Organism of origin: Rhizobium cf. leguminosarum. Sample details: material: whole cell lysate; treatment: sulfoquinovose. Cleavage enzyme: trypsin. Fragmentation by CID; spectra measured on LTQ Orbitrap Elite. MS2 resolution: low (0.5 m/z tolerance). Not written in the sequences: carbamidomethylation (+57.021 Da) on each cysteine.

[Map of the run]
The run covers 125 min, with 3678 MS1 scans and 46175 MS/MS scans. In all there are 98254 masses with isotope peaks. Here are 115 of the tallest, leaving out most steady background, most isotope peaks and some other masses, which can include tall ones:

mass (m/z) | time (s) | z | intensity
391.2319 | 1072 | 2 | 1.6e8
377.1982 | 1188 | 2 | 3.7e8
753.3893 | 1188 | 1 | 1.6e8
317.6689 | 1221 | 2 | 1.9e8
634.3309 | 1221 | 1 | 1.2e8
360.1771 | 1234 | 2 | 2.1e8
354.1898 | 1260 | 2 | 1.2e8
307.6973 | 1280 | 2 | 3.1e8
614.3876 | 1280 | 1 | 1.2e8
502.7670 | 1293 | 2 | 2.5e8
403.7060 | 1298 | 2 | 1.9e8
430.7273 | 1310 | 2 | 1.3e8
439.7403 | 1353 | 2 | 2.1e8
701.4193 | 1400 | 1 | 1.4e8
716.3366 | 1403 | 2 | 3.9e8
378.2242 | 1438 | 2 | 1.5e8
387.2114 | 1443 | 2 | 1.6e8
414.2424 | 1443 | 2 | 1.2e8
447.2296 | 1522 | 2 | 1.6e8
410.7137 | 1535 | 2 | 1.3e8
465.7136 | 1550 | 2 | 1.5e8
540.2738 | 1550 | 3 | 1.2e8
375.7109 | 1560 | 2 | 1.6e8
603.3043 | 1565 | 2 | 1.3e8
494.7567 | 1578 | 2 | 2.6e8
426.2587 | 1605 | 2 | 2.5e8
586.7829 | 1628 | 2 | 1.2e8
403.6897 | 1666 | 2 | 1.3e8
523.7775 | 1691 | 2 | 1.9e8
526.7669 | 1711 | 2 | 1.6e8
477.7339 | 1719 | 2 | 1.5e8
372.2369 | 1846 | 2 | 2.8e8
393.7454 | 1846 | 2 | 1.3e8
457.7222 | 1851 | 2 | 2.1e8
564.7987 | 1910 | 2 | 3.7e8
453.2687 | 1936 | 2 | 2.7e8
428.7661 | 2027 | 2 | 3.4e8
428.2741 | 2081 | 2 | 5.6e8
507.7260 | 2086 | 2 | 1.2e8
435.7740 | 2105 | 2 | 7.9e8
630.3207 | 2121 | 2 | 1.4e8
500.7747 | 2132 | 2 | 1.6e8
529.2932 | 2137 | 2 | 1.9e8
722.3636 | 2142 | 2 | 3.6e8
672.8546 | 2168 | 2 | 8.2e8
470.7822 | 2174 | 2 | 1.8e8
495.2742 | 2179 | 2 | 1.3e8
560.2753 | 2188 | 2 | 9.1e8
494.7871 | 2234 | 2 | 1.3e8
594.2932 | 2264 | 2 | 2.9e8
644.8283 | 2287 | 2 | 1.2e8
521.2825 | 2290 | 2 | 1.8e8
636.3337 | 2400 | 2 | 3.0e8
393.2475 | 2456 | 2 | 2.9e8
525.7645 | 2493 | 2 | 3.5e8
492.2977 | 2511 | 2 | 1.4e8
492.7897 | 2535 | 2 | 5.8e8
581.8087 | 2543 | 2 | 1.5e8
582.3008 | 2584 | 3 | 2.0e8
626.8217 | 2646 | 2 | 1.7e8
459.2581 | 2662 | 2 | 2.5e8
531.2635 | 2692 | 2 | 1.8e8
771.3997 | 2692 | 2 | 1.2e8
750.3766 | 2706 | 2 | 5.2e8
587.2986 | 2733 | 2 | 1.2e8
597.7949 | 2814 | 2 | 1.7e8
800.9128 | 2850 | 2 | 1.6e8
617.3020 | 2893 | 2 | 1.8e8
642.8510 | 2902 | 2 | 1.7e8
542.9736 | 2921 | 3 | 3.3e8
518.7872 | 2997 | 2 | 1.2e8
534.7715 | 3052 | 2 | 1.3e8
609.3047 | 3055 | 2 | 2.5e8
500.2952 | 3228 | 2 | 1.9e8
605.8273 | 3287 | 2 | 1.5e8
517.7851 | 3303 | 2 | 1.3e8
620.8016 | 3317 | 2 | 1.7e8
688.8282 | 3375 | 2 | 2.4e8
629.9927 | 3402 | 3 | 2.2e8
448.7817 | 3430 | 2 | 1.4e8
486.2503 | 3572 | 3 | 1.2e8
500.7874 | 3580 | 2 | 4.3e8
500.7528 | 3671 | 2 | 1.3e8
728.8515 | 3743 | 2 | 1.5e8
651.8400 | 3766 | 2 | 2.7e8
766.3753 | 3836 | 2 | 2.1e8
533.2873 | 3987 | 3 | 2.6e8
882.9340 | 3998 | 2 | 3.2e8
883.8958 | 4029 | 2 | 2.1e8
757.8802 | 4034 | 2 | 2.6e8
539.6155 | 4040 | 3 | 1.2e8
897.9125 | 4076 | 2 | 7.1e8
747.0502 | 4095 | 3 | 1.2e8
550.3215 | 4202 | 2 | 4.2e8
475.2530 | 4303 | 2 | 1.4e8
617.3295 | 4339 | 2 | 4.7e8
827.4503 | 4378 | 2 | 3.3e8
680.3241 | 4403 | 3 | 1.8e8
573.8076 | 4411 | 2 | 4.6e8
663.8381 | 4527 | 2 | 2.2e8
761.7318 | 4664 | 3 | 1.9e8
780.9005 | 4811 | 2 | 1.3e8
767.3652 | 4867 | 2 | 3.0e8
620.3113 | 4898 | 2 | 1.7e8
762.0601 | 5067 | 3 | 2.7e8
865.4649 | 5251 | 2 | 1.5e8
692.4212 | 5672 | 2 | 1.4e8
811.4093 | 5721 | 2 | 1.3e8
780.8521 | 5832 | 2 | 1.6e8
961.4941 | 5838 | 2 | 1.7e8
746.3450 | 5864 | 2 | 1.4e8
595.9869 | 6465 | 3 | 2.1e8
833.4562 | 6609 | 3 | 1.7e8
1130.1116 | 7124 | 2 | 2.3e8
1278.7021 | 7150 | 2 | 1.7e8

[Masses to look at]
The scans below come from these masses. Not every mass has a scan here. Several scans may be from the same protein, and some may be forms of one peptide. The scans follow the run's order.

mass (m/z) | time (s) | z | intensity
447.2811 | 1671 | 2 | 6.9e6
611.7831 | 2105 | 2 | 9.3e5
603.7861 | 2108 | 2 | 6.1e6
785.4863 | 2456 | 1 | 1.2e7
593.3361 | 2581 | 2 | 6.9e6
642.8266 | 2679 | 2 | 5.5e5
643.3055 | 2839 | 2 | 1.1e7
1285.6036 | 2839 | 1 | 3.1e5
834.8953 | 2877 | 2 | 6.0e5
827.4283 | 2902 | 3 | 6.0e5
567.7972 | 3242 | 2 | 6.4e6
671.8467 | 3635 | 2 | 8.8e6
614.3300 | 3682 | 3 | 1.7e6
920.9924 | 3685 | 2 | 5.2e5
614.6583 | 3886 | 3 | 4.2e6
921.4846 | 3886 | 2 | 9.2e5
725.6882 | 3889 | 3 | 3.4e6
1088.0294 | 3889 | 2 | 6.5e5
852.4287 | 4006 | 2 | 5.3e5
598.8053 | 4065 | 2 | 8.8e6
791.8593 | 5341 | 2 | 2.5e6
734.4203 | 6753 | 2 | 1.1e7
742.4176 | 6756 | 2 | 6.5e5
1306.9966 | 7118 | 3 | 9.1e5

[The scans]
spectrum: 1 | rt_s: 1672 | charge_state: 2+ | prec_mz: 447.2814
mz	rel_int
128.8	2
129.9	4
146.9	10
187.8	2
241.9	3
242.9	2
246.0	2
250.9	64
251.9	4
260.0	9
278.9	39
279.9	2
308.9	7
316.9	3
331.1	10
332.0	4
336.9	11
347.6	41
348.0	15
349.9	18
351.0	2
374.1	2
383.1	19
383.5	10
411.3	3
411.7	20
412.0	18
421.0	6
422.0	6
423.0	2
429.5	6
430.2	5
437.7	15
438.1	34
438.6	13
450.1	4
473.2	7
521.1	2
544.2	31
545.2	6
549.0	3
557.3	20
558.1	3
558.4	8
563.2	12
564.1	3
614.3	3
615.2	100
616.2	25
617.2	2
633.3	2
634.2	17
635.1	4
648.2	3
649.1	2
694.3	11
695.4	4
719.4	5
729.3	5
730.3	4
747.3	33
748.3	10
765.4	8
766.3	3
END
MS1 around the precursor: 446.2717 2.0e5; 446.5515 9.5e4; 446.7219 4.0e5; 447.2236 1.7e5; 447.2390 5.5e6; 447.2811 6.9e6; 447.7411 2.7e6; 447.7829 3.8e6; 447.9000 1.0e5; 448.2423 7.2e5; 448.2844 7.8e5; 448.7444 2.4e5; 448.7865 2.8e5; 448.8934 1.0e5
Labelled peaks:
y1 +K	146.9
y2 +L	260.0
y3 +A	331.1
y5 +II	557.3
y6 +H	694.3
y6^2	347.6
y7 +A	765.4
y7^2	383.1
y8^2 +G	411.7
b2 +AG	128.8
b4 +AH	336.9
b5 +I	450.1
b6 +I	563.2
b7 +A	634.2
b8 +L	747.3
y1-NH3	129.9
b8-H2O	729.3
prec-H2O^2	438.1
y5+i	558.1
b6+i	564.1
b7+i	635.1
y6+i	695.4
y7+i	766.3
Sequence: AGAHIIALK
Match probability: 99%

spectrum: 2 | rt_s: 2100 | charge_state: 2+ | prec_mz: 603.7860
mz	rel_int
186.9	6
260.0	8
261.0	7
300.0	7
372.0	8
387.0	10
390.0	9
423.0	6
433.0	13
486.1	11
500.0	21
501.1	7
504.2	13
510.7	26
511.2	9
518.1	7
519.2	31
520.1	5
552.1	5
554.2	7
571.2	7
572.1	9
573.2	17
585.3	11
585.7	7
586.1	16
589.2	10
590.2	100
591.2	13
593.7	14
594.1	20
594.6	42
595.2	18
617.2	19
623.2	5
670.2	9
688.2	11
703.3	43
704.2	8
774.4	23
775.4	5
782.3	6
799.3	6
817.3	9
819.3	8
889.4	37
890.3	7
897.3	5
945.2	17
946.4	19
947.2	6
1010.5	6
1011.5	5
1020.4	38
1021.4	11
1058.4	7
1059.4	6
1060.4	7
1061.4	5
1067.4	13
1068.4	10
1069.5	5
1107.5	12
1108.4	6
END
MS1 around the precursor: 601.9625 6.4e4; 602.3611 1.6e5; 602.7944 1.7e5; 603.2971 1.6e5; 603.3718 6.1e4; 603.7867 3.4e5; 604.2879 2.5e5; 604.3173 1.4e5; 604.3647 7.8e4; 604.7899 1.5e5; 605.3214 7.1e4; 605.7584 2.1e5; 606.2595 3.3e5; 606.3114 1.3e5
Labelled peaks:
y3 +ENK	390.0
y4 +E	519.2
y5 +A	590.2
y6 +I	703.3
y7 +A	774.4
y8 +D	889.4
y9 +M	1020.4
y9^2	510.7
y10 +S	1107.5
y10^2	554.2
b2 +VS	186.9
b4 +MD	433.0
b5 +A	504.2
b6 +I	617.2
b7 +A	688.2
b8 +E	817.3
b9 +E	946.4
b10 +N	1060.4
y3-H2O	372.0
y5-H2O	572.1
y5-NH3	573.2
b3-H2O	300.0
b5-H2O	486.1
b7-H2O	670.2
b8-H2O	799.3
a6	589.2
prec-H2O^2	594.6
y4+i	520.1
y5+i	591.2
y6+i	704.2
y7+i	775.4
y8+i	890.3
b9+i	947.2
y9+i	1021.4
b10+i	1061.4
y10+i	1108.4
Sequence: VSMDAIAEENK
Match probability: 99%

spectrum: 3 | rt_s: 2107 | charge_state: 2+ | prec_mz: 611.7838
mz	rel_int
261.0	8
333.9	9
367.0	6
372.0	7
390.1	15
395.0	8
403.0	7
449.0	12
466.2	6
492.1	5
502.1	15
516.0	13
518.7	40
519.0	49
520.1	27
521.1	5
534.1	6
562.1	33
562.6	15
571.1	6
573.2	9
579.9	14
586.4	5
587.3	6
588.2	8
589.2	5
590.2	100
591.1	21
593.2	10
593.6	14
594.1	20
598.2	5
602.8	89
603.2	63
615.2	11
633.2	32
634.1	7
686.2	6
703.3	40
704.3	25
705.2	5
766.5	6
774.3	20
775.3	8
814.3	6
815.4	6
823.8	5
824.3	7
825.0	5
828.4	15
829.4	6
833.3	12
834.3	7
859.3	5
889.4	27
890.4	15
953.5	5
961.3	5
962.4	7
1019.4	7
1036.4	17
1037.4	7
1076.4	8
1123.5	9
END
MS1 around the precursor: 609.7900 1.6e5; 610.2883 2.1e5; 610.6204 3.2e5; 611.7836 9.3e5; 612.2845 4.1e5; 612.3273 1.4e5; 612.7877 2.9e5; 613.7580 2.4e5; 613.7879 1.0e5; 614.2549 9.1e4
Compared with scan 2, this peptide measures about 16.00 Da heavier. The peaks in common include that scan's y3, y4, y5, y6, y7 and y8. Shifted by that mass: that scan's b4 to 449.0, b6 to 633.2, b7 to 704.3, b8 to 833.3, b9 to 962.4.
Labelled peaks:
y2 +NK	261.0
y3 +E	390.1
y4 +E	519.0
y5 +A	590.2
y6 +I	703.3
y7 +A	774.3
y8 +D	889.4
y9 +M[Oxidation]	1036.4
y9^2	518.7
y10 +S	1123.5
y10^2	562.1
b3 +VSM[Oxidation]	333.9
b4 +D	449.0
b6 +AI	633.2
b7 +A	704.3
b8 +E	833.3
b9 +E	962.4
b10 +N	1076.4
y3-H2O	372.0
y5-NH3	573.2
y9-NH3	1019.4
b6-H2O	615.2
a5	492.1
b5-H2O or y4-NH3	502.1
prec-H2O^2	602.8
y5+i	591.1
b6+i	634.1
b7+i	705.2
y7+i	775.3
b8+i	834.3
y8+i	890.4
y9+i	1037.4
Sequence: VSM[Oxidation]DAIAEENK
Match probability: 99%

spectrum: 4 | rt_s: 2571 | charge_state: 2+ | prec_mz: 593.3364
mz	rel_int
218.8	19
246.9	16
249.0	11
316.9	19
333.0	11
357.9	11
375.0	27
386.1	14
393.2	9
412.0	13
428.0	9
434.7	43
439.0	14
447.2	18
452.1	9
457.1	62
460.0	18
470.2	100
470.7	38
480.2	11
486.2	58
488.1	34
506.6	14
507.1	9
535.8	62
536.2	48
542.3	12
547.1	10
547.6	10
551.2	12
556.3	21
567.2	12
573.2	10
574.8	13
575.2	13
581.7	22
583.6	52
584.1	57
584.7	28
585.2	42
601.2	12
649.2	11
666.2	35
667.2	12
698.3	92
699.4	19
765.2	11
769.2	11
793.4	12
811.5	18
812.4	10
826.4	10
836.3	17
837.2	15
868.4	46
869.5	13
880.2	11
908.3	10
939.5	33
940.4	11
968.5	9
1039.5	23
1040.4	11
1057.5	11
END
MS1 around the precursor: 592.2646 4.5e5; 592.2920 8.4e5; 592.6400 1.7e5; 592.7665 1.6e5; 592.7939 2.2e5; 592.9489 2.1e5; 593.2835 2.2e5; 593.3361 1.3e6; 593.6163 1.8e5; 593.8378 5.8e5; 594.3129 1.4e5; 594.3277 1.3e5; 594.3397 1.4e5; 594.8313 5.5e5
Labelled peaks:
y5	457.1
y7 +LK	698.3
y8 +L	811.5
y9 +G	868.4
y9^2	434.7
y10 +A	939.5
y10^2	470.7
y11^2 +M	535.8
b2 +DM	246.9
b4 +AG	375.0
b5 +L	488.1
b6 +L	601.2
b8 +KP	826.4
b10 +AA	968.5
b11 +A	1039.5
a5	460.0
a6	573.2
prec-H2O^2	584.1
y7+i	699.4
y8+i	812.4
y9+i	869.5
y10+i	940.4
b11+i	1040.4
Sequence: DMAGLLKPAAAK
Match probability: 99%

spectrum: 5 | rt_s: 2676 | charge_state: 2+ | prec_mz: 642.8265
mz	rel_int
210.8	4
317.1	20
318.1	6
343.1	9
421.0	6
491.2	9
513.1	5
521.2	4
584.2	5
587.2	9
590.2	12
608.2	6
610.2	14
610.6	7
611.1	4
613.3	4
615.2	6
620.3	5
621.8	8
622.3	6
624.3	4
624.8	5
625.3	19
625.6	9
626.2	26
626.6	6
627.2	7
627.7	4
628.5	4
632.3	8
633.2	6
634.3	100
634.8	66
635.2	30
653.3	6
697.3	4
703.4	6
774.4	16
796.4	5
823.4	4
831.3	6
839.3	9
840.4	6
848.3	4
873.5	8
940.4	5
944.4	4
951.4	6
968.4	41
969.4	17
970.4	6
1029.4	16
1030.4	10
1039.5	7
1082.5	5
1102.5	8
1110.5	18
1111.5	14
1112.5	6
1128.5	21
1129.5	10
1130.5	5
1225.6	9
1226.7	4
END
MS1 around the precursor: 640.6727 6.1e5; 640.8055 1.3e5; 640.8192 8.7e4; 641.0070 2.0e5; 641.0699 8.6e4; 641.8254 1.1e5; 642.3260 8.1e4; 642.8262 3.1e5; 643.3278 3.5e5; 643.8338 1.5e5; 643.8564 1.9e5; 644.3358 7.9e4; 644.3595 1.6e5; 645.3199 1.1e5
Labelled peaks:
y3 +AAR	317.1
y5 +WE	632.3
y8 +SFY	1029.4
y9 +V	1128.5
b3 +RVS	343.1
b5 +FY	653.3
b6 +W	839.3
b7 +E	968.4
b8 +A	1039.5
b9 +A	1110.5
y5-NH3	615.2
b7-NH3	951.4
a5	625.3
a7	940.4
a9	1082.5
prec-H2O^2	634.3
prec-NH3^2	634.8
b6+i	840.4
b7+i	969.4
y8+i	1030.4
y9+i	1129.5
Sequence: RVSFYWEAAR
Match probability: 99%

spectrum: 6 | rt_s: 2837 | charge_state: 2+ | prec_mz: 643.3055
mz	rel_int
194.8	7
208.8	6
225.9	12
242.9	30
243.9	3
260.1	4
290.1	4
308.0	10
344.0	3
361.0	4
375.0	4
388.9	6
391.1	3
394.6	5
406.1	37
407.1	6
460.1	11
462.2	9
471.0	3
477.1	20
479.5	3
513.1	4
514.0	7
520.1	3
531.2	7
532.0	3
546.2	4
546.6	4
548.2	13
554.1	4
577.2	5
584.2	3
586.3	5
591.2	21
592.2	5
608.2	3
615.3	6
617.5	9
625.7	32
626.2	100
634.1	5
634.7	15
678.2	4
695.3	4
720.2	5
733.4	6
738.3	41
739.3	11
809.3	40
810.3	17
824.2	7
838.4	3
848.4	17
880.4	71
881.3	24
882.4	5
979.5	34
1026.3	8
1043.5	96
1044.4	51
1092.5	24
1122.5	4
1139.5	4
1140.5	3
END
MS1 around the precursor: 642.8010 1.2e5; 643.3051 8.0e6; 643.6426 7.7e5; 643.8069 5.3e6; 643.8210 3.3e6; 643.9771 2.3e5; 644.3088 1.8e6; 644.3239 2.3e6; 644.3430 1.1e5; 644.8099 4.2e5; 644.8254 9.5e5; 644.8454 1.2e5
Labelled peaks:
y2 +LK	260.1
y3 +D	375.0
y4 +S	462.2
y5 +E	591.2
y6 +F	738.3
y7 +A	809.3
y8 +A	880.4
y9 +Y	1043.5
y10^2 +Q	586.3
b2 +NQ	242.9
b3 +Y	406.1
b4 +A	477.1
b5 +A	548.2
b6 +F	695.3
b7 +E	824.2
b9 +SD	1026.3
b10 +L	1139.5
y6-H2O	720.2
b2-NH3	225.9
b4-NH3	460.1
b5-NH3	531.2
b6-NH3	678.2
b10-NH3	1122.5
b3+i	407.1
b5-NH3+i	532.0
y5+i	592.2
y6+i	739.3
y7+i	810.3
y8+i	881.3
y9+i	1044.4
b10+i	1140.5
Sequence: NQYAAFESDLK
Match probability: 99%

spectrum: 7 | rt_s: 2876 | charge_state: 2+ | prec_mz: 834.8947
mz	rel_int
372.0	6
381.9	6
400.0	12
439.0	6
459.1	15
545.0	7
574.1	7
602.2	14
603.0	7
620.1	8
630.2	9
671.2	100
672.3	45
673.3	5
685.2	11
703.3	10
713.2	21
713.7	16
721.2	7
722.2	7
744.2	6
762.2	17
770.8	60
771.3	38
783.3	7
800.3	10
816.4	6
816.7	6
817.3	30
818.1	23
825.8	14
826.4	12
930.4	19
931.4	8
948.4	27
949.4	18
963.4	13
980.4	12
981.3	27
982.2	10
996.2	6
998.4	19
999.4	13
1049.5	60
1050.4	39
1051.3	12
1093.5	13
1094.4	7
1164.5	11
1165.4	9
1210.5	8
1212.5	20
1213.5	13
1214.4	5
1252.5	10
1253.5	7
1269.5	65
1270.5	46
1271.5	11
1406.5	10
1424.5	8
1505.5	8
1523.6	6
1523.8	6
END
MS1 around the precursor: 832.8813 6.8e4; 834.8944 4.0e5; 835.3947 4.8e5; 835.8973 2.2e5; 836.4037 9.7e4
Labelled peaks:
y4	459.1
y5 +D	574.1
y6 +P	671.2
y8 +NY	948.4
y9 +T	1049.5
y10 +Y	1212.5
y11 +G	1269.5
y12^2 +V	685.2
y13^2 +G	713.2
y14^2 +N[Deamidated]	770.8
b5	400.0
b7 +GY	620.1
b8 +T	721.2
b10 +NY	998.4
b12 +PD	1210.5
y7-H2O	816.4
y8-H2O	930.4
y11-NH3	1252.5
y14-NH3	1523.6
b5-H2O	381.9
b6-H2O	439.0
b7-H2O	602.2
b8-H2O	703.3
b10-H2O	980.4
b10-NH3	981.3
b14-NH3	1406.5
b15-NH3	1505.5
a5	372.0
b9-H2O or y7-NH3	817.3
prec-H2O^2	825.8
y6+i	672.3
y8+i	949.4
b10-NH3+i	982.2
b10+i	999.4
y9+i	1050.4
y10+i	1213.5
y11-NH3+i	1253.5
y11+i	1270.5
Sequence: GAN[Deamidated]GVGYTNYPDNVVK
Match probability: 90%

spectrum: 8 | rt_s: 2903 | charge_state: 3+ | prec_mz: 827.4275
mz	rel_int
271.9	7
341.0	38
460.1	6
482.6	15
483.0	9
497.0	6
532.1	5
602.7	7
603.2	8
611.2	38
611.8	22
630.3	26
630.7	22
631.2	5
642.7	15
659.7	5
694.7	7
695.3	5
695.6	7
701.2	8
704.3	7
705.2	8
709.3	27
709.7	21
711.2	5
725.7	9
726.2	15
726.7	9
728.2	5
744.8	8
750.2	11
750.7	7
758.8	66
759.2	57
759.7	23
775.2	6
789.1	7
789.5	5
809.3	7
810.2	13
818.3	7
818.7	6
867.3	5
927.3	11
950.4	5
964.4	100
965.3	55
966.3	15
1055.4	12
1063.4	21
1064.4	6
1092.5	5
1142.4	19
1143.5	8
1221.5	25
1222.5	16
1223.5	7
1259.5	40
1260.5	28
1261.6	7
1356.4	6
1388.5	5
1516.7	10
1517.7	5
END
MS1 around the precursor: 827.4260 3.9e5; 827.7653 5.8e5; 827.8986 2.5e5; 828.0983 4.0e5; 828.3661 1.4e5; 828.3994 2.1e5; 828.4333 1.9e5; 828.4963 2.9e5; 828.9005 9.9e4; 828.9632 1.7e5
Labelled peaks:
y7	704.3
y8 +Y	867.3
y9 +P	964.4
y9^2	482.6
y10 +V	1063.4
y12 +PV	1259.5
y12^2	630.3
y13 +E	1388.5
y13^2	694.7
y22^3	789.1
b2 +DR	271.9
b4 +PK	497.0
b8	950.4
b10 +AA	1092.5
b11 +E	1221.5
b11^2	611.2
b12^2 +P	659.7
b13^2 +V	709.3
b14 +V	1516.7
b14^2	758.8
b7-H2O	818.3
a3	341.0
b14-H2O^2 or b14-NH3^2	750.2
y9+i	965.3
y10+i	1064.4
b11+i	1222.5
y12+i	1260.5
b14+i	1517.7
Sequence: DRPKPLENAAEPVVPYAN[Deamidated]GNTVK
Match probability: 70%
Other possibilities: DRPKPLENAAEPVVPYANGN[Deamidated]TVK (15%); other (15%)
Localization is not certain.

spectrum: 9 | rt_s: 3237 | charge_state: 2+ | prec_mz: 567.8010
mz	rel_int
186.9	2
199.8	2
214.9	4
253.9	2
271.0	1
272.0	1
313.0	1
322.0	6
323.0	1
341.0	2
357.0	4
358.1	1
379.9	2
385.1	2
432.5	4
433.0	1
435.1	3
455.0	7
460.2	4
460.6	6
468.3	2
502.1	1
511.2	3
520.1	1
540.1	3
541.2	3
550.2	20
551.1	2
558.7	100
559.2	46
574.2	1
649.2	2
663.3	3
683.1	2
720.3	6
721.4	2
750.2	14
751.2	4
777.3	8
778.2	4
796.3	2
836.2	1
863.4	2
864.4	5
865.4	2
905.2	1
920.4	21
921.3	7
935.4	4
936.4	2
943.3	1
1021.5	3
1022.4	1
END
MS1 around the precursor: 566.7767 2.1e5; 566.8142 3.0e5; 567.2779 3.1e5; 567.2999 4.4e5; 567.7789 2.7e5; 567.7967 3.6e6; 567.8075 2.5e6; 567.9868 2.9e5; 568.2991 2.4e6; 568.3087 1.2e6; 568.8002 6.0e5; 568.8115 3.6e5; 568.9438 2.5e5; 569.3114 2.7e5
Labelled peaks:
y2 +FR	322.0
y3 +L	435.1
y4 +D	550.2
y5 +I	663.3
y6 +G	720.3
y7 +G	777.3
y8 +S	864.4
y8^2	432.5
y9 +A	935.4
y9^2	468.3
b3-NH3	253.9
b6-NH3	455.0
prec-H2O^2	558.7
y4+i	551.1
y6+i	721.4
y7+i	778.2
y8+i	865.4
y9+i	936.4
Sequence: QAASGGIDLFR
Match probability: 90%

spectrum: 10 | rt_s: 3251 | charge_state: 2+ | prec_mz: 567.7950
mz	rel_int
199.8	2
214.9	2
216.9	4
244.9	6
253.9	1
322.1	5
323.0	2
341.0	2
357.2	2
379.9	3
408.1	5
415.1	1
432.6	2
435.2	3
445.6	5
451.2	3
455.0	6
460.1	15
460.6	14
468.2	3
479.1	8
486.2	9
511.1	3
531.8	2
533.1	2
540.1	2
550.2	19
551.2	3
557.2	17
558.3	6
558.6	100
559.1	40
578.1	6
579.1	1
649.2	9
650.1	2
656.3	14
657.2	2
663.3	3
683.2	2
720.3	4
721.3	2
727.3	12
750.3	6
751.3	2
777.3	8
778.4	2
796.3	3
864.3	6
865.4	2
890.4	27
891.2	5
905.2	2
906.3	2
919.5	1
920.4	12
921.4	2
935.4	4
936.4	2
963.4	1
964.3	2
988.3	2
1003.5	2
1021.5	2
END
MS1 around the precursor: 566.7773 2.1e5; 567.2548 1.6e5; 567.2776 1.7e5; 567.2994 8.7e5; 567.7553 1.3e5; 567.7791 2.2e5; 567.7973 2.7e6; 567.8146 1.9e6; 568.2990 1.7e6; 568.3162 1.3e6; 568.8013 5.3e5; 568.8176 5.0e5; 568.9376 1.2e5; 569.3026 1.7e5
Same precursor as scan 9 and at about the same time. Shared peaks include scan 9's y4, y5, y6, y7, y8, y8^2, y9 and y9^2.
Labelled peaks:
y2 +FR	322.1
y3 +L	435.2
y4 +D	550.2
y5 +I	663.3
y6 +G	720.3
y7 +G	777.3
y8 +S	864.3
y8^2	432.6
y9 +A	935.4
y9^2	468.2
b5	415.1
b4-NH3	341.0
b6-NH3	455.0
b9-NH3	796.3
a7	557.2
prec-H2O^2	558.6
y4+i	551.2
y6+i	721.3
y7+i	778.4
y8+i	865.4
y9+i	936.4
Sequence: QAASGGIDLFR
Match probability: 85%
Other possibilities: other (15%)

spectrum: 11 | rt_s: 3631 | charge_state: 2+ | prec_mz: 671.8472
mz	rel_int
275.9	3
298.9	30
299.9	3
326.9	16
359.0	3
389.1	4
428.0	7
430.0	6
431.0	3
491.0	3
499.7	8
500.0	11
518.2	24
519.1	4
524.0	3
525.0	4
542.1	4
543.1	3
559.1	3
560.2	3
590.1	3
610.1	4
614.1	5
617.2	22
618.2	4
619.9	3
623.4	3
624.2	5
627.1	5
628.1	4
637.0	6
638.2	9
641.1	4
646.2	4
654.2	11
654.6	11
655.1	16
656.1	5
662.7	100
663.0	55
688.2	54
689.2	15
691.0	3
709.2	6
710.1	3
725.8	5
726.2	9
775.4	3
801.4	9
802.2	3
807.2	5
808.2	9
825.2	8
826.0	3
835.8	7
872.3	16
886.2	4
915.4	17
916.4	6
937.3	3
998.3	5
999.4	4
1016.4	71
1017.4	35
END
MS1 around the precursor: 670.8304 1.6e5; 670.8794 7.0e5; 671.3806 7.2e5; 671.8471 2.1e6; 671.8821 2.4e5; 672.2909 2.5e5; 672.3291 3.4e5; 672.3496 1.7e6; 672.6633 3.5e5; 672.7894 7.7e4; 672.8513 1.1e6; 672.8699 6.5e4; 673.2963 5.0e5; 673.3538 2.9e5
Labelled peaks:
y2 +EK	275.9
y3 +L	389.1
y4 +E	518.2
y5 +V	617.2
y6 +A	688.2
y7 +L	801.4
y8 +N	915.4
y9 +T	1016.4
b2 +YY	326.9
b3 +T	428.0
b4 +N	542.1
b5 +L	655.1
b6 +A	726.2
b7 +V	825.2
y9-H2O	998.3
y9-H2O^2	499.7
b4-H2O	524.0
b4-NH3	525.0
b5-H2O	637.0
b5-NH3	638.2
b6-NH3	709.2
b7-H2O	807.2
b7-NH3	808.2
b8-NH3	937.3
a2	298.9
a5	627.1
prec-H2O^2	662.7
y4+i	519.1
y5+i	618.2
b5+i	656.1
y6+i	689.2
b6-NH3+i	710.1
y7+i	802.2
y8+i	916.4
y9+i	1017.4
Sequence: YYTNLAVELEK
Match probability: 99%

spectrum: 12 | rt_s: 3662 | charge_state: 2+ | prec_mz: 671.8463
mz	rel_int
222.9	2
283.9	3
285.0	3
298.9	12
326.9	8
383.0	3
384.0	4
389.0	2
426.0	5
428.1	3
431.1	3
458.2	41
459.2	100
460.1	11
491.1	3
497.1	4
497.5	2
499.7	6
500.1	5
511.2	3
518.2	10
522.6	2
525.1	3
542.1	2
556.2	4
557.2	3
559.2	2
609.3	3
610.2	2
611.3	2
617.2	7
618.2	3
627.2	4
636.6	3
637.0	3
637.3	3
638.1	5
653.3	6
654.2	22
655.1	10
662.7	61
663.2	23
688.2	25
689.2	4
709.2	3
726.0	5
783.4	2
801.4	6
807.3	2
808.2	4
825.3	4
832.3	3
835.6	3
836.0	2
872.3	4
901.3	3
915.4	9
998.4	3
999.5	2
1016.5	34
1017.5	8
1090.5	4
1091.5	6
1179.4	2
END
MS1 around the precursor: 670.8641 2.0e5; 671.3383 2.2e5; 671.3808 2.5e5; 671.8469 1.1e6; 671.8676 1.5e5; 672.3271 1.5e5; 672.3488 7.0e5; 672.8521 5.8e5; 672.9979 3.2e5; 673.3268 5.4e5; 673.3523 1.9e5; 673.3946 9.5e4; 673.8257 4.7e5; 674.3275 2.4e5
Same precursor as scan 11. The peaks in common include scan 11's b7, y3, y4, y5, y6, y7, y8 and y9.
Labelled peaks:
y3 +LEK	389.0
y4 +E	518.2
y5 +V	617.2
y6 +A	688.2
y7 +L	801.4
y8 +N	915.4
y8^2	458.2
y9 +T	1016.5
b2 +YY	326.9
b3 +T	428.1
b4 +N	542.1
b7 +LAV	825.3
y7-H2O	783.4
y9-H2O	998.4
b4-NH3	525.1
b5-H2O	637.3
b5-NH3	638.1
b6-NH3	709.2
b7-H2O	807.3
b7-NH3	808.2
a2	298.9
a5	627.2
prec-H2O^2	662.7
y5+i	618.2
y6+i	689.2
y9+i	1017.5
Sequence: YYTNLAVELEK
Match probability: 99%

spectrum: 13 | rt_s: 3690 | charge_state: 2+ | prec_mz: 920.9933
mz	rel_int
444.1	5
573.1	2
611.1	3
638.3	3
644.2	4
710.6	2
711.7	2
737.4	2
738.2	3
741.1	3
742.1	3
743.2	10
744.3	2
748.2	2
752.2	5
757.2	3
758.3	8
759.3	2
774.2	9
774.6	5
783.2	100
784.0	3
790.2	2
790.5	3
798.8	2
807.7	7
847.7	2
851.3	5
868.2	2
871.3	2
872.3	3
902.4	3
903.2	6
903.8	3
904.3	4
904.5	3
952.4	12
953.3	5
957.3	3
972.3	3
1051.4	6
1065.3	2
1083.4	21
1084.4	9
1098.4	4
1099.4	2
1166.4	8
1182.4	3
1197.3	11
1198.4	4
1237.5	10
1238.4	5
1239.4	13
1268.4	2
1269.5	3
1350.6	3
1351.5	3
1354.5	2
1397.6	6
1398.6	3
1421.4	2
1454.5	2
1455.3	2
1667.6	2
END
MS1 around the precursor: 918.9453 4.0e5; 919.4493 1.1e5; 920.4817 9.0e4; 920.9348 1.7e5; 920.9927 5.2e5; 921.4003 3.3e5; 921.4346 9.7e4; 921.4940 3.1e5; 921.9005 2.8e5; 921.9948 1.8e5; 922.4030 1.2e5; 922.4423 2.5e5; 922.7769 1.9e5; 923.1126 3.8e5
Labelled peaks:
y4	444.1
y6 +GH	638.3
y7 +N	752.2
y8 +V	851.3
y9 +T	952.4
y10 +V	1051.4
y11 +D	1166.4
y12 +A	1237.5
y13 +L	1350.6
y14^2 +Y	757.2
b7	790.2
b13	1397.6
b8-H2O	871.3
b9-H2O	972.3
y9+i	953.3
y12+i	1238.4
y13+i	1351.5
b13+i	1398.6
Sequence: LLTYLADVTVNGHPEAK
Match probability: 99%

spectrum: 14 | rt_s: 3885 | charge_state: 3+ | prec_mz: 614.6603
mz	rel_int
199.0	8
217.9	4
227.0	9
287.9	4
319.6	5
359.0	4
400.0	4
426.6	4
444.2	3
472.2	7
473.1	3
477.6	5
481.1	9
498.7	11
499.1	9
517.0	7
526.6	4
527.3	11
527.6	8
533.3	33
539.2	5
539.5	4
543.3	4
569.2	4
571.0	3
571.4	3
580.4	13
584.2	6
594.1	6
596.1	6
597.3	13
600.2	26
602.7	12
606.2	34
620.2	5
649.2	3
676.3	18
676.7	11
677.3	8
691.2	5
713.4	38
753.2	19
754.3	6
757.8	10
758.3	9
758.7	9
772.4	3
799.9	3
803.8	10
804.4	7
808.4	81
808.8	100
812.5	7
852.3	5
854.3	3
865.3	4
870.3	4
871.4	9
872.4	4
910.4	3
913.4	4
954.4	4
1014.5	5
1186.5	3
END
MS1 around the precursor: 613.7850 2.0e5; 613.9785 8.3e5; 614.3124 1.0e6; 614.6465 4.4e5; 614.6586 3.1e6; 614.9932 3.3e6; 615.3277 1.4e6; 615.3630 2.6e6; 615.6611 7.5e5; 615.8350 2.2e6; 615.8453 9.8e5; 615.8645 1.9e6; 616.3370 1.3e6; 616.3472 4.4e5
Labelled peaks:
y4	444.2
y7 +N[Deamidated]GH	753.2
y8 +V	852.3
y13^2	676.3
y14^2 +Y	757.8
y15^2 +T	808.8
b2 +LL	227.0
b11^2	602.7
y15-H2O^3	533.3
b7-H2O	772.4
b8-H2O	871.4
b15-H2O^2	803.8
y7+i	754.3
b8-H2O+i	872.4
Sequence: LLTYLADVTVN[Deamidated]GHPEAK
Match probability: 98%

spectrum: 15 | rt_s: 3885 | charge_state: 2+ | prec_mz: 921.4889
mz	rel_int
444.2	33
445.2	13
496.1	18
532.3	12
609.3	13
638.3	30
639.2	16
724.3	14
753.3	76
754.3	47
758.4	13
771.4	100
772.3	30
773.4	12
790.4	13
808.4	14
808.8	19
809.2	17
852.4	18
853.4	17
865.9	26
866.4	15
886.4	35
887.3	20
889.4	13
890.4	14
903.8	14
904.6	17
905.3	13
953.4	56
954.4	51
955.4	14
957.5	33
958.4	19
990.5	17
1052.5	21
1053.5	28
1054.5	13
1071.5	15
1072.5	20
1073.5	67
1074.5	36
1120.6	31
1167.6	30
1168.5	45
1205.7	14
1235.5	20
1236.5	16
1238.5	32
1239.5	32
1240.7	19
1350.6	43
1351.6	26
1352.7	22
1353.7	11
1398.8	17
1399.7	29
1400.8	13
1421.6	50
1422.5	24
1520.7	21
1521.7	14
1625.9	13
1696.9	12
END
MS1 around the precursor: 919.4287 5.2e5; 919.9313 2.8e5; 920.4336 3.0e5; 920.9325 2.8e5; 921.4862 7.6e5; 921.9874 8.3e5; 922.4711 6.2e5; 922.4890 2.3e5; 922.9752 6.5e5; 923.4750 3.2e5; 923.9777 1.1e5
The same neutral mass as scan 14, at another charge and at about the same time. Recurring here: that scan's y4, y7, y8 and y15^2.
Labelled peaks:
y4	444.2
y6 +GH	638.3
y7 +N[Deamidated]	753.3
y8 +V	852.4
y9 +T	953.4
y10 +V	1052.5
y11 +D	1167.6
y12 +A	1238.5
y15^2 +TYL	808.8
b7	790.4
b8 +V	889.4
b9 +T	990.5
b13	1398.8
b10-H2O	1071.5
y4+i	445.2
y6+i	639.2
y7+i	754.3
Sequence: LLTYLADVTVN[Deamidated]GHPEAK
Match probability: 90%

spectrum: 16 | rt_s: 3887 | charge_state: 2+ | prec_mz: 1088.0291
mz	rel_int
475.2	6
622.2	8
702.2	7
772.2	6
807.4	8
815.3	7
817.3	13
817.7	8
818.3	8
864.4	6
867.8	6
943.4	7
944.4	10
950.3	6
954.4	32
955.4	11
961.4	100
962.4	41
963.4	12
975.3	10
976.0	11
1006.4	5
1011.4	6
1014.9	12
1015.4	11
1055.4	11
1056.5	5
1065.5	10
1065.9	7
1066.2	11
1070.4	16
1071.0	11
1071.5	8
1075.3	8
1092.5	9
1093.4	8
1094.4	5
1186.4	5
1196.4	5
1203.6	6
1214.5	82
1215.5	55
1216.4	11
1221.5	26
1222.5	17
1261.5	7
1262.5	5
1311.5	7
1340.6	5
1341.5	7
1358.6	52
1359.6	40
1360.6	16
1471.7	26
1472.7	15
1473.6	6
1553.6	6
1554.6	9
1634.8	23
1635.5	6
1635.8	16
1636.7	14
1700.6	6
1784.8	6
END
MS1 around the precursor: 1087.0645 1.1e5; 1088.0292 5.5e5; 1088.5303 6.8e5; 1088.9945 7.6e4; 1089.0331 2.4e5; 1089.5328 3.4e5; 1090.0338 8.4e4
Labelled peaks:
y4	475.2
y5 +F	622.2
y7 +GQ	807.4
y8 +G	864.4
y9 +P	961.4
y10 +M	1092.5
y11 +E	1221.5
y12 +H	1358.6
y13 +L	1471.7
y14 +Y	1634.8
y17^2 +SEV	975.3
y18^2 +A	1011.4
b8	817.3
b9 +H	954.4
b11 +EM	1214.5
b12 +P	1311.5
b15 +GGQ	1553.6
b16 +F	1700.6
b19^2 +TNL	1014.9
y9-H2O	943.4
y9-NH3	944.4
y11-H2O	1203.6
y12-NH3	1341.5
b10-H2O	1065.5
b11-H2O	1196.4
b17-NH3	1784.8
a10	1055.4
a11	1186.4
b9+i	955.4
y9+i	962.4
b11+i	1215.5
y11+i	1222.5
y12+i	1359.6
y13+i	1472.7
Sequence: GPASEVYLHEMPGGQFTNLK
Match probability: 99%

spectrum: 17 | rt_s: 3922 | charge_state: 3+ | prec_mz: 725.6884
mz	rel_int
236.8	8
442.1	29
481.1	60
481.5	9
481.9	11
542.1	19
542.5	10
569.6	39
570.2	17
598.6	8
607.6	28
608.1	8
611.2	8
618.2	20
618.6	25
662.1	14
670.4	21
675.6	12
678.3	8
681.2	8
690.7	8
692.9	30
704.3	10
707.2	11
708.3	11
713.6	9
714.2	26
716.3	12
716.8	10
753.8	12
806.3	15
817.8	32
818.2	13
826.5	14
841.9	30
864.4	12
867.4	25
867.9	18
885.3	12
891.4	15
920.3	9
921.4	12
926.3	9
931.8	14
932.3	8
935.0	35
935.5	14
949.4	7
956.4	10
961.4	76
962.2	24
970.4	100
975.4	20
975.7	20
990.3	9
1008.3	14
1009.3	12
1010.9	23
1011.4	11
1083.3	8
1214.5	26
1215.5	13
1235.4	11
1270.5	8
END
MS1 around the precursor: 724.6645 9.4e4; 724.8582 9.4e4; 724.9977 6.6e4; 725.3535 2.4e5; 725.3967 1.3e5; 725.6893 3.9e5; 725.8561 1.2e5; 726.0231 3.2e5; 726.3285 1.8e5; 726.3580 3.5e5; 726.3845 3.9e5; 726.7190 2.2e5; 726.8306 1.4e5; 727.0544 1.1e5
Same neutral mass as scan 16, at another charge. Shared peaks include scan 16's b11, y8, y9, y17^2 and y18^2.
Labelled peaks:
y8	864.4
y9 +P	961.4
y9^2	481.1
y11^2 +EM	611.2
y14^2 +YLH	817.8
y15^2 +V	867.4
y16^2 +E	931.8
y17^2 +S	975.4
y18^2 +A	1010.9
b5	442.1
b7 +VY	704.3
b10 +LHE	1083.3
b10^2	542.1
b11 +M	1214.5
b11^2	607.6
b14^2 +PGG	713.6
b11-H2O^2	598.6
b16-H2O^2	841.9
b18-H2O^2	949.4
y9+i	962.2
b11+i	1215.5
Sequence: GPASEVYLHEMPGGQFTNLK
Match probability: 99%

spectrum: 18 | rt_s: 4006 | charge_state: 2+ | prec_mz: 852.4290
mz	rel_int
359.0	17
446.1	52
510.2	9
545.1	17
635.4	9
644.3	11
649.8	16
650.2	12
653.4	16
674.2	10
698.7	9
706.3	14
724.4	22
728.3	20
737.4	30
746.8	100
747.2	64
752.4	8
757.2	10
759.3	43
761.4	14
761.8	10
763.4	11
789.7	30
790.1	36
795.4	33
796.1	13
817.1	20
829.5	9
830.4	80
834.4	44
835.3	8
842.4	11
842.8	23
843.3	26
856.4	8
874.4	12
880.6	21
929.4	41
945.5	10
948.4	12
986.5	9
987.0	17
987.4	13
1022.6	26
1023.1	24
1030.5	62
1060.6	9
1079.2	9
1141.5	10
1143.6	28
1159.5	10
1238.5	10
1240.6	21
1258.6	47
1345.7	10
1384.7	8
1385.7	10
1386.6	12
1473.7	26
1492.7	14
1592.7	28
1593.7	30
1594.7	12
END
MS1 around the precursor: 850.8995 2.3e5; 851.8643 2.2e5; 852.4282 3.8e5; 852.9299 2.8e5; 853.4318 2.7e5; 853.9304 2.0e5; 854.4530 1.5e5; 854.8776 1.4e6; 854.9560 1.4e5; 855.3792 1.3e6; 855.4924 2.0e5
Labelled peaks:
y3 +PDK	359.0
y6 +VVS	644.3
y7 +D	759.3
y8 +A	830.4
y9 +V	929.4
y10 +T	1030.5
y11 +L	1143.6
y12 +D	1258.6
y13 +Q	1386.6
y14 +S	1473.7
y14^2	737.4
b6	674.2
b8 +TV	874.4
b9 +A	945.5
b10 +D	1060.6
b11 +V	1159.5
b13 +VS	1345.7
b7-H2O	757.2
b8-H2O	856.4
b11-H2O	1141.5
a7	747.2
b4 or y4	446.1
b12-H2O or y12-H2O	1240.6
prec-H2O^2	843.3
Sequence: MVSQDLTVADVVSPDK
Match probability: 99%

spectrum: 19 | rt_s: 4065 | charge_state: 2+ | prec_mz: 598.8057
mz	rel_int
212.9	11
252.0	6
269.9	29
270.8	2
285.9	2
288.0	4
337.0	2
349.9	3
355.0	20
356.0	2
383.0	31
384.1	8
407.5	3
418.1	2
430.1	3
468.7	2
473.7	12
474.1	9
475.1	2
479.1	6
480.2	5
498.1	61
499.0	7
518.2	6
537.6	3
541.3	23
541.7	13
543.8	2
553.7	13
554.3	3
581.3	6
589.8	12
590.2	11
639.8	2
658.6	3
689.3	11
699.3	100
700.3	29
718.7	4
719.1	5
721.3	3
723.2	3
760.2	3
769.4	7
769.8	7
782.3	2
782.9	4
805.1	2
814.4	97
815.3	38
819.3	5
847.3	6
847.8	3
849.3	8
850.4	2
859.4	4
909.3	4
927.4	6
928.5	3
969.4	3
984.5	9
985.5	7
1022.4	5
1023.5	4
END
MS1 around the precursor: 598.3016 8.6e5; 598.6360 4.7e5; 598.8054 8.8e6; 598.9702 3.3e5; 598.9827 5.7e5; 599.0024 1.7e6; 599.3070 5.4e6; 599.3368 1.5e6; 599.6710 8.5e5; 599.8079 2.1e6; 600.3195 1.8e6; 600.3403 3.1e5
Labelled peaks:
y2 +IR	288.0
y3 +W	474.1
y5 +PQ	699.3
y6 +D	814.4
y7 +L	927.4
y8 +G	984.5
y9^2 +P	541.3
b2 +DP	212.9
b3 +G	269.9
b4 +L	383.0
b5 +D	498.1
b7 +PQ	723.2
b9 +WI	1022.4
b3-H2O	252.0
a4	355.0
prec-H2O^2	589.8
b4+i	384.1
y3+i	475.1
b5+i	499.0
y5+i	700.3
y6+i	815.3
y7+i	928.5
y8+i	985.5
b9+i	1023.5
Sequence: DPGLDPQWIR
Match probability: 99%

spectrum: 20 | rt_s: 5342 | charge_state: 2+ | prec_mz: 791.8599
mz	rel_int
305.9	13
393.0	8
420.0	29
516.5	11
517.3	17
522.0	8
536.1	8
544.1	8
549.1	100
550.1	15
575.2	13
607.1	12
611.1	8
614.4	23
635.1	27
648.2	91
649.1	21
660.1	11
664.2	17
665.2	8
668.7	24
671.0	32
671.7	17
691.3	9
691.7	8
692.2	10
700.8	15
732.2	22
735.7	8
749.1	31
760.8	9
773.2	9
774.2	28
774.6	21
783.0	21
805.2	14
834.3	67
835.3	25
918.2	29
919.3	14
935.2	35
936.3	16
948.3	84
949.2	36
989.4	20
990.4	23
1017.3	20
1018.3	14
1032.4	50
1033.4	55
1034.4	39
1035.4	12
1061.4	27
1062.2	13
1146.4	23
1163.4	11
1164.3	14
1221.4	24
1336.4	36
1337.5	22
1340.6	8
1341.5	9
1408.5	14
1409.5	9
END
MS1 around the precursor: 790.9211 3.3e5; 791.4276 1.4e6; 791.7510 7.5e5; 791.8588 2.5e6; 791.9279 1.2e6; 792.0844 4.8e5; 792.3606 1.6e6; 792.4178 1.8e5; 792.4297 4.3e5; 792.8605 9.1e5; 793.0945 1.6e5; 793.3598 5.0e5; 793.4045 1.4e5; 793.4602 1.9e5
Labelled peaks:
y2 +MR	305.9
y3 +N	420.0
y4 +E	549.1
y5 +V	648.2
y6 +W	834.3
y7 +N	948.3
y8 +L	1061.4
y9 +C	1221.4
y9^2	611.1
y10 +D	1336.4
y10^2	668.7
b4	522.0
b5 +L	635.1
b6 +N	749.1
b7 +W	935.2
b9 +VE	1163.4
b11 +NM	1408.5
b6-NH3	732.2
b7-NH3	918.2
b8-NH3	1017.3
b9-NH3	1146.4
a5	607.1
y4+i	550.1
y5+i	649.1
y6+i	835.3
b7-NH3+i	919.3
b7+i	936.3
y7+i	949.2
b8-NH3+i	1018.3
y8+i	1062.2
y10+i	1337.5
b11+i	1409.5
Sequence: VFDCLNWVENMR
Match probability: 99%

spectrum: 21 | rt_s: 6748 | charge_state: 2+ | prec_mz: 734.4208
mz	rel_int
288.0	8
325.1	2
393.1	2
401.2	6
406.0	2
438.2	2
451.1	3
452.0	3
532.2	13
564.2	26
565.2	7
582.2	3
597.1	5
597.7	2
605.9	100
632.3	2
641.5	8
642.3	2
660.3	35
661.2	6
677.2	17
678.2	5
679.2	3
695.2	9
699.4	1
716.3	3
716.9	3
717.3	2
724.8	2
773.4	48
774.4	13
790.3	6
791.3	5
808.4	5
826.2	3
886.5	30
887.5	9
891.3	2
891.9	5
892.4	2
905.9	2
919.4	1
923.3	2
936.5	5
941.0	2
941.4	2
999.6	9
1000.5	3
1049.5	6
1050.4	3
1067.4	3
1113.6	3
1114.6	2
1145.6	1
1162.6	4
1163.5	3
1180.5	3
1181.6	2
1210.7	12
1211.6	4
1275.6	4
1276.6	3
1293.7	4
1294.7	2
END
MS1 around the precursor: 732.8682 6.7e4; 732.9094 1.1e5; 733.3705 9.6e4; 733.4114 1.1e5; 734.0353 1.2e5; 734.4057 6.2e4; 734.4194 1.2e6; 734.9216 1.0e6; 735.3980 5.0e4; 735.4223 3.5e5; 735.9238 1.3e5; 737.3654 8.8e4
Labelled peaks:
y2 +LR	288.0
y3 +L	401.2
y4 +M	532.2
y5 +Q	660.3
y6 +L	773.4
y7 +L	886.5
y8 +L	999.6
y9 +N	1113.6
y10 +P	1210.7
y10^2	605.9
b6	582.2
b7 +L	695.2
b8 +L	808.4
b9 +Q	936.5
b10 +M	1067.4
b11 +L	1180.5
b12 +L	1293.7
b5-H2O	451.1
b6-H2O	564.2
b7-H2O	677.2
b8-H2O	790.3
b9-NH3	919.4
b10-H2O	1049.5
b11-H2O	1162.6
b12-H2O	1275.6
y5+i	661.2
y6+i	774.4
y7+i	887.5
y8+i	1000.5
y9+i	1114.6
b11+i	1181.6
y10+i	1211.6
b12+i	1294.7
Sequence: EGAPNLLLQMLLR
Match probability: 99%

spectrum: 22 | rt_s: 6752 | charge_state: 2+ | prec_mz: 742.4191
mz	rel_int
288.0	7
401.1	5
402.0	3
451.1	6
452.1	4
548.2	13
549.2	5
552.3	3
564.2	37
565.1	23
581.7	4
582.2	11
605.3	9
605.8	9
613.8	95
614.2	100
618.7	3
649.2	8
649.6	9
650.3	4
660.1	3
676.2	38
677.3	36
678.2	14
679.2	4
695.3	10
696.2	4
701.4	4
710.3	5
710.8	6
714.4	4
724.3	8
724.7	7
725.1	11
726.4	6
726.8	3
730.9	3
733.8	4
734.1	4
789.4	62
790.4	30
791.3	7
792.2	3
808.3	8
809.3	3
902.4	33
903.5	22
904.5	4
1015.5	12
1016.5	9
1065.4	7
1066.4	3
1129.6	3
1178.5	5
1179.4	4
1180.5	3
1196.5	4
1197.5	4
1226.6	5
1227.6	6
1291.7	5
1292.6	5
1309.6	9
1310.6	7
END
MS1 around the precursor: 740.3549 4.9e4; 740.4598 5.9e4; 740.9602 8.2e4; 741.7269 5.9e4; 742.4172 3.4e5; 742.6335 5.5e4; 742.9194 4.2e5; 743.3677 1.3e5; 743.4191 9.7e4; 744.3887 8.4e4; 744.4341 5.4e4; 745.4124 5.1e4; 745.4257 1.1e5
Compared with scan 21, this peptide measures about 16.00 Da heavier. Recurring here: scan 21's b6, b7, b8, y2 and y3. Shifted by that mass: scan 21's b11 to 1196.5, b12 to 1309.6, y4 to 548.2, y5 to 676.2, y6 to 789.4.
Labelled peaks:
y2 +LR	288.0
y3 +L	401.1
y4 +M[Oxidation]	548.2
y5 +Q	676.2
y6 +L	789.4
y7 +L	902.4
y8 +L	1015.5
y9 +N	1129.6
y10 +P	1226.6
y10^2	614.2
y11^2 +A	649.6
b6	582.2
b7 +L	695.3
b8 +L	808.3
b11 +QM[Oxidation]L	1196.5
b12 +L	1309.6
b5-H2O	451.1
b6-H2O	564.2
b10-H2O	1065.4
b11-H2O	1178.5
b12-H2O	1291.7
y4+i	549.2
b7+i	696.2
b8+i	809.3
y7+i	903.5
y8+i	1016.5
b11+i	1197.5
b12+i	1310.6
Sequence: EGAPNLLLQM[Oxidation]LLR
Match probability: 99%

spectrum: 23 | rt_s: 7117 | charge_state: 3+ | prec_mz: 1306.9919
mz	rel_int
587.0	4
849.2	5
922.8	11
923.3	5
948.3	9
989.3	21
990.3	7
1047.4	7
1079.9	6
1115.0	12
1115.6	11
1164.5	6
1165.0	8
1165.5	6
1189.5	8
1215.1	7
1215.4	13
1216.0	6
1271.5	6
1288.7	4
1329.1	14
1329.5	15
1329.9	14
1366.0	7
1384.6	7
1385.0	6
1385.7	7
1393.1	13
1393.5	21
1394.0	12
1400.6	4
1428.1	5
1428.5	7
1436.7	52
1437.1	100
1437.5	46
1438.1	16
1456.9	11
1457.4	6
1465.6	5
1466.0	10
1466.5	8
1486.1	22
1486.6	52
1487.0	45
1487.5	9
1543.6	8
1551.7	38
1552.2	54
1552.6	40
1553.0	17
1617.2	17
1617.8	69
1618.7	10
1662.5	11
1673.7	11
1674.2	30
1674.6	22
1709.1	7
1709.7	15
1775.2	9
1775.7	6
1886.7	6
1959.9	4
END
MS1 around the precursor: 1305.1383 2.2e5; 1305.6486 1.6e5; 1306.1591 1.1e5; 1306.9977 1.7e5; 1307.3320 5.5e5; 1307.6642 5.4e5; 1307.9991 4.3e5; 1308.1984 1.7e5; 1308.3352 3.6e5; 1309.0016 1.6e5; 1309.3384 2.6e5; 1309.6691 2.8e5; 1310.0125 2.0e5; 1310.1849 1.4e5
Labelled peaks:
y9	989.3
y11 +SL	1189.5
y12 +V	1288.7
y20^2	1079.9
y21^2 +A	1115.0
y22^2 +V	1165.0
y23^2 +T	1215.4
y25^2 +DL	1329.5
y26^2 +Q	1393.5
y27^2 +S	1437.1
y28^2 +V	1486.6
y29^2 +M	1552.2
y30^2 +M	1617.8
y31^2 +L	1674.2
y32^2 +A	1709.7
y33^2 +M	1775.2
b9	948.3
b10 +V	1047.4
b26^2	1366.0
b28^2 +SL	1466.0
b28-H2O^2	1456.9
y9+i	990.3
Sequence: VVGDMALMMVSQDLTVADVVSPDKEVSLPESVVSMLK
Match probability: 99%

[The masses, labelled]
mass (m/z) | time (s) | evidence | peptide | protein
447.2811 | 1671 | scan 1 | AGAHIIALK | pyc
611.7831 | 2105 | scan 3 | VSM[Oxidation]DAIAEENK | pyc
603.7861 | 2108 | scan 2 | VSMDAIAEENK | pyc
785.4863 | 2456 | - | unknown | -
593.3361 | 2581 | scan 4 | DMAGLLKPAAAK | pyc
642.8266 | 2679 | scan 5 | RVSFYWEAAR | pyc
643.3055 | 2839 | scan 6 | NQYAAFESDLK | pyc
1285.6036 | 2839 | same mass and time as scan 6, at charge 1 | NQYAAFESDLK | pyc
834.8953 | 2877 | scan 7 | GAN[Deamidated]GVGYTNYPDNVVK | pyc
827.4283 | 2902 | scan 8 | DRPKPLENAAEPVVPYAN[Deamidated]GNTVK (site uncertain) | pyc
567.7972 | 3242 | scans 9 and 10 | QAASGGIDLFR | pyc
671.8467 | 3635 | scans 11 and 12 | YYTNLAVELEK | pyc
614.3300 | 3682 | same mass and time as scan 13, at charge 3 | LLTYLADVTVNGHPEAK | pyc
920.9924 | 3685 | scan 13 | LLTYLADVTVNGHPEAK | pyc
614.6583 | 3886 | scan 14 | LLTYLADVTVN[Deamidated]GHPEAK | pyc
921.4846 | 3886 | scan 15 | LLTYLADVTVN[Deamidated]GHPEAK | pyc
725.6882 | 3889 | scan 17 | GPASEVYLHEMPGGQFTNLK | pyc
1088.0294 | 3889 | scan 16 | GPASEVYLHEMPGGQFTNLK | pyc
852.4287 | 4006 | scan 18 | MVSQDLTVADVVSPDK | pyc
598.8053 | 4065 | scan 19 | DPGLDPQWIR | pyc
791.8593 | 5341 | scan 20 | VFDCLNWVENMR | pyc
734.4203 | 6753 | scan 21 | EGAPNLLLQMLLR | pyc
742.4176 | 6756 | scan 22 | EGAPNLLLQM[Oxidation]LLR | pyc
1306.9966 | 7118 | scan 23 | VVGDMALMMVSQDLTVADVVSPDKEVSLPESVVSMLK | pyc

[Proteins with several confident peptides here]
- Scans 1, 2, 3, 4, 5, 6, 7, 8, 9, 10, 11, 12, 13, 14, 15, 16, 17, 18, 19, 20, 21, 22 and 23: 16 peptides of Pyruvate carboxylase (pyc, A0A7Y2W4M7, Rhizobium laguerreae). These scans cover residues 476-515, 609-637, 642-675, 699-730, 799-849 and 887-923 of its 1154 residues.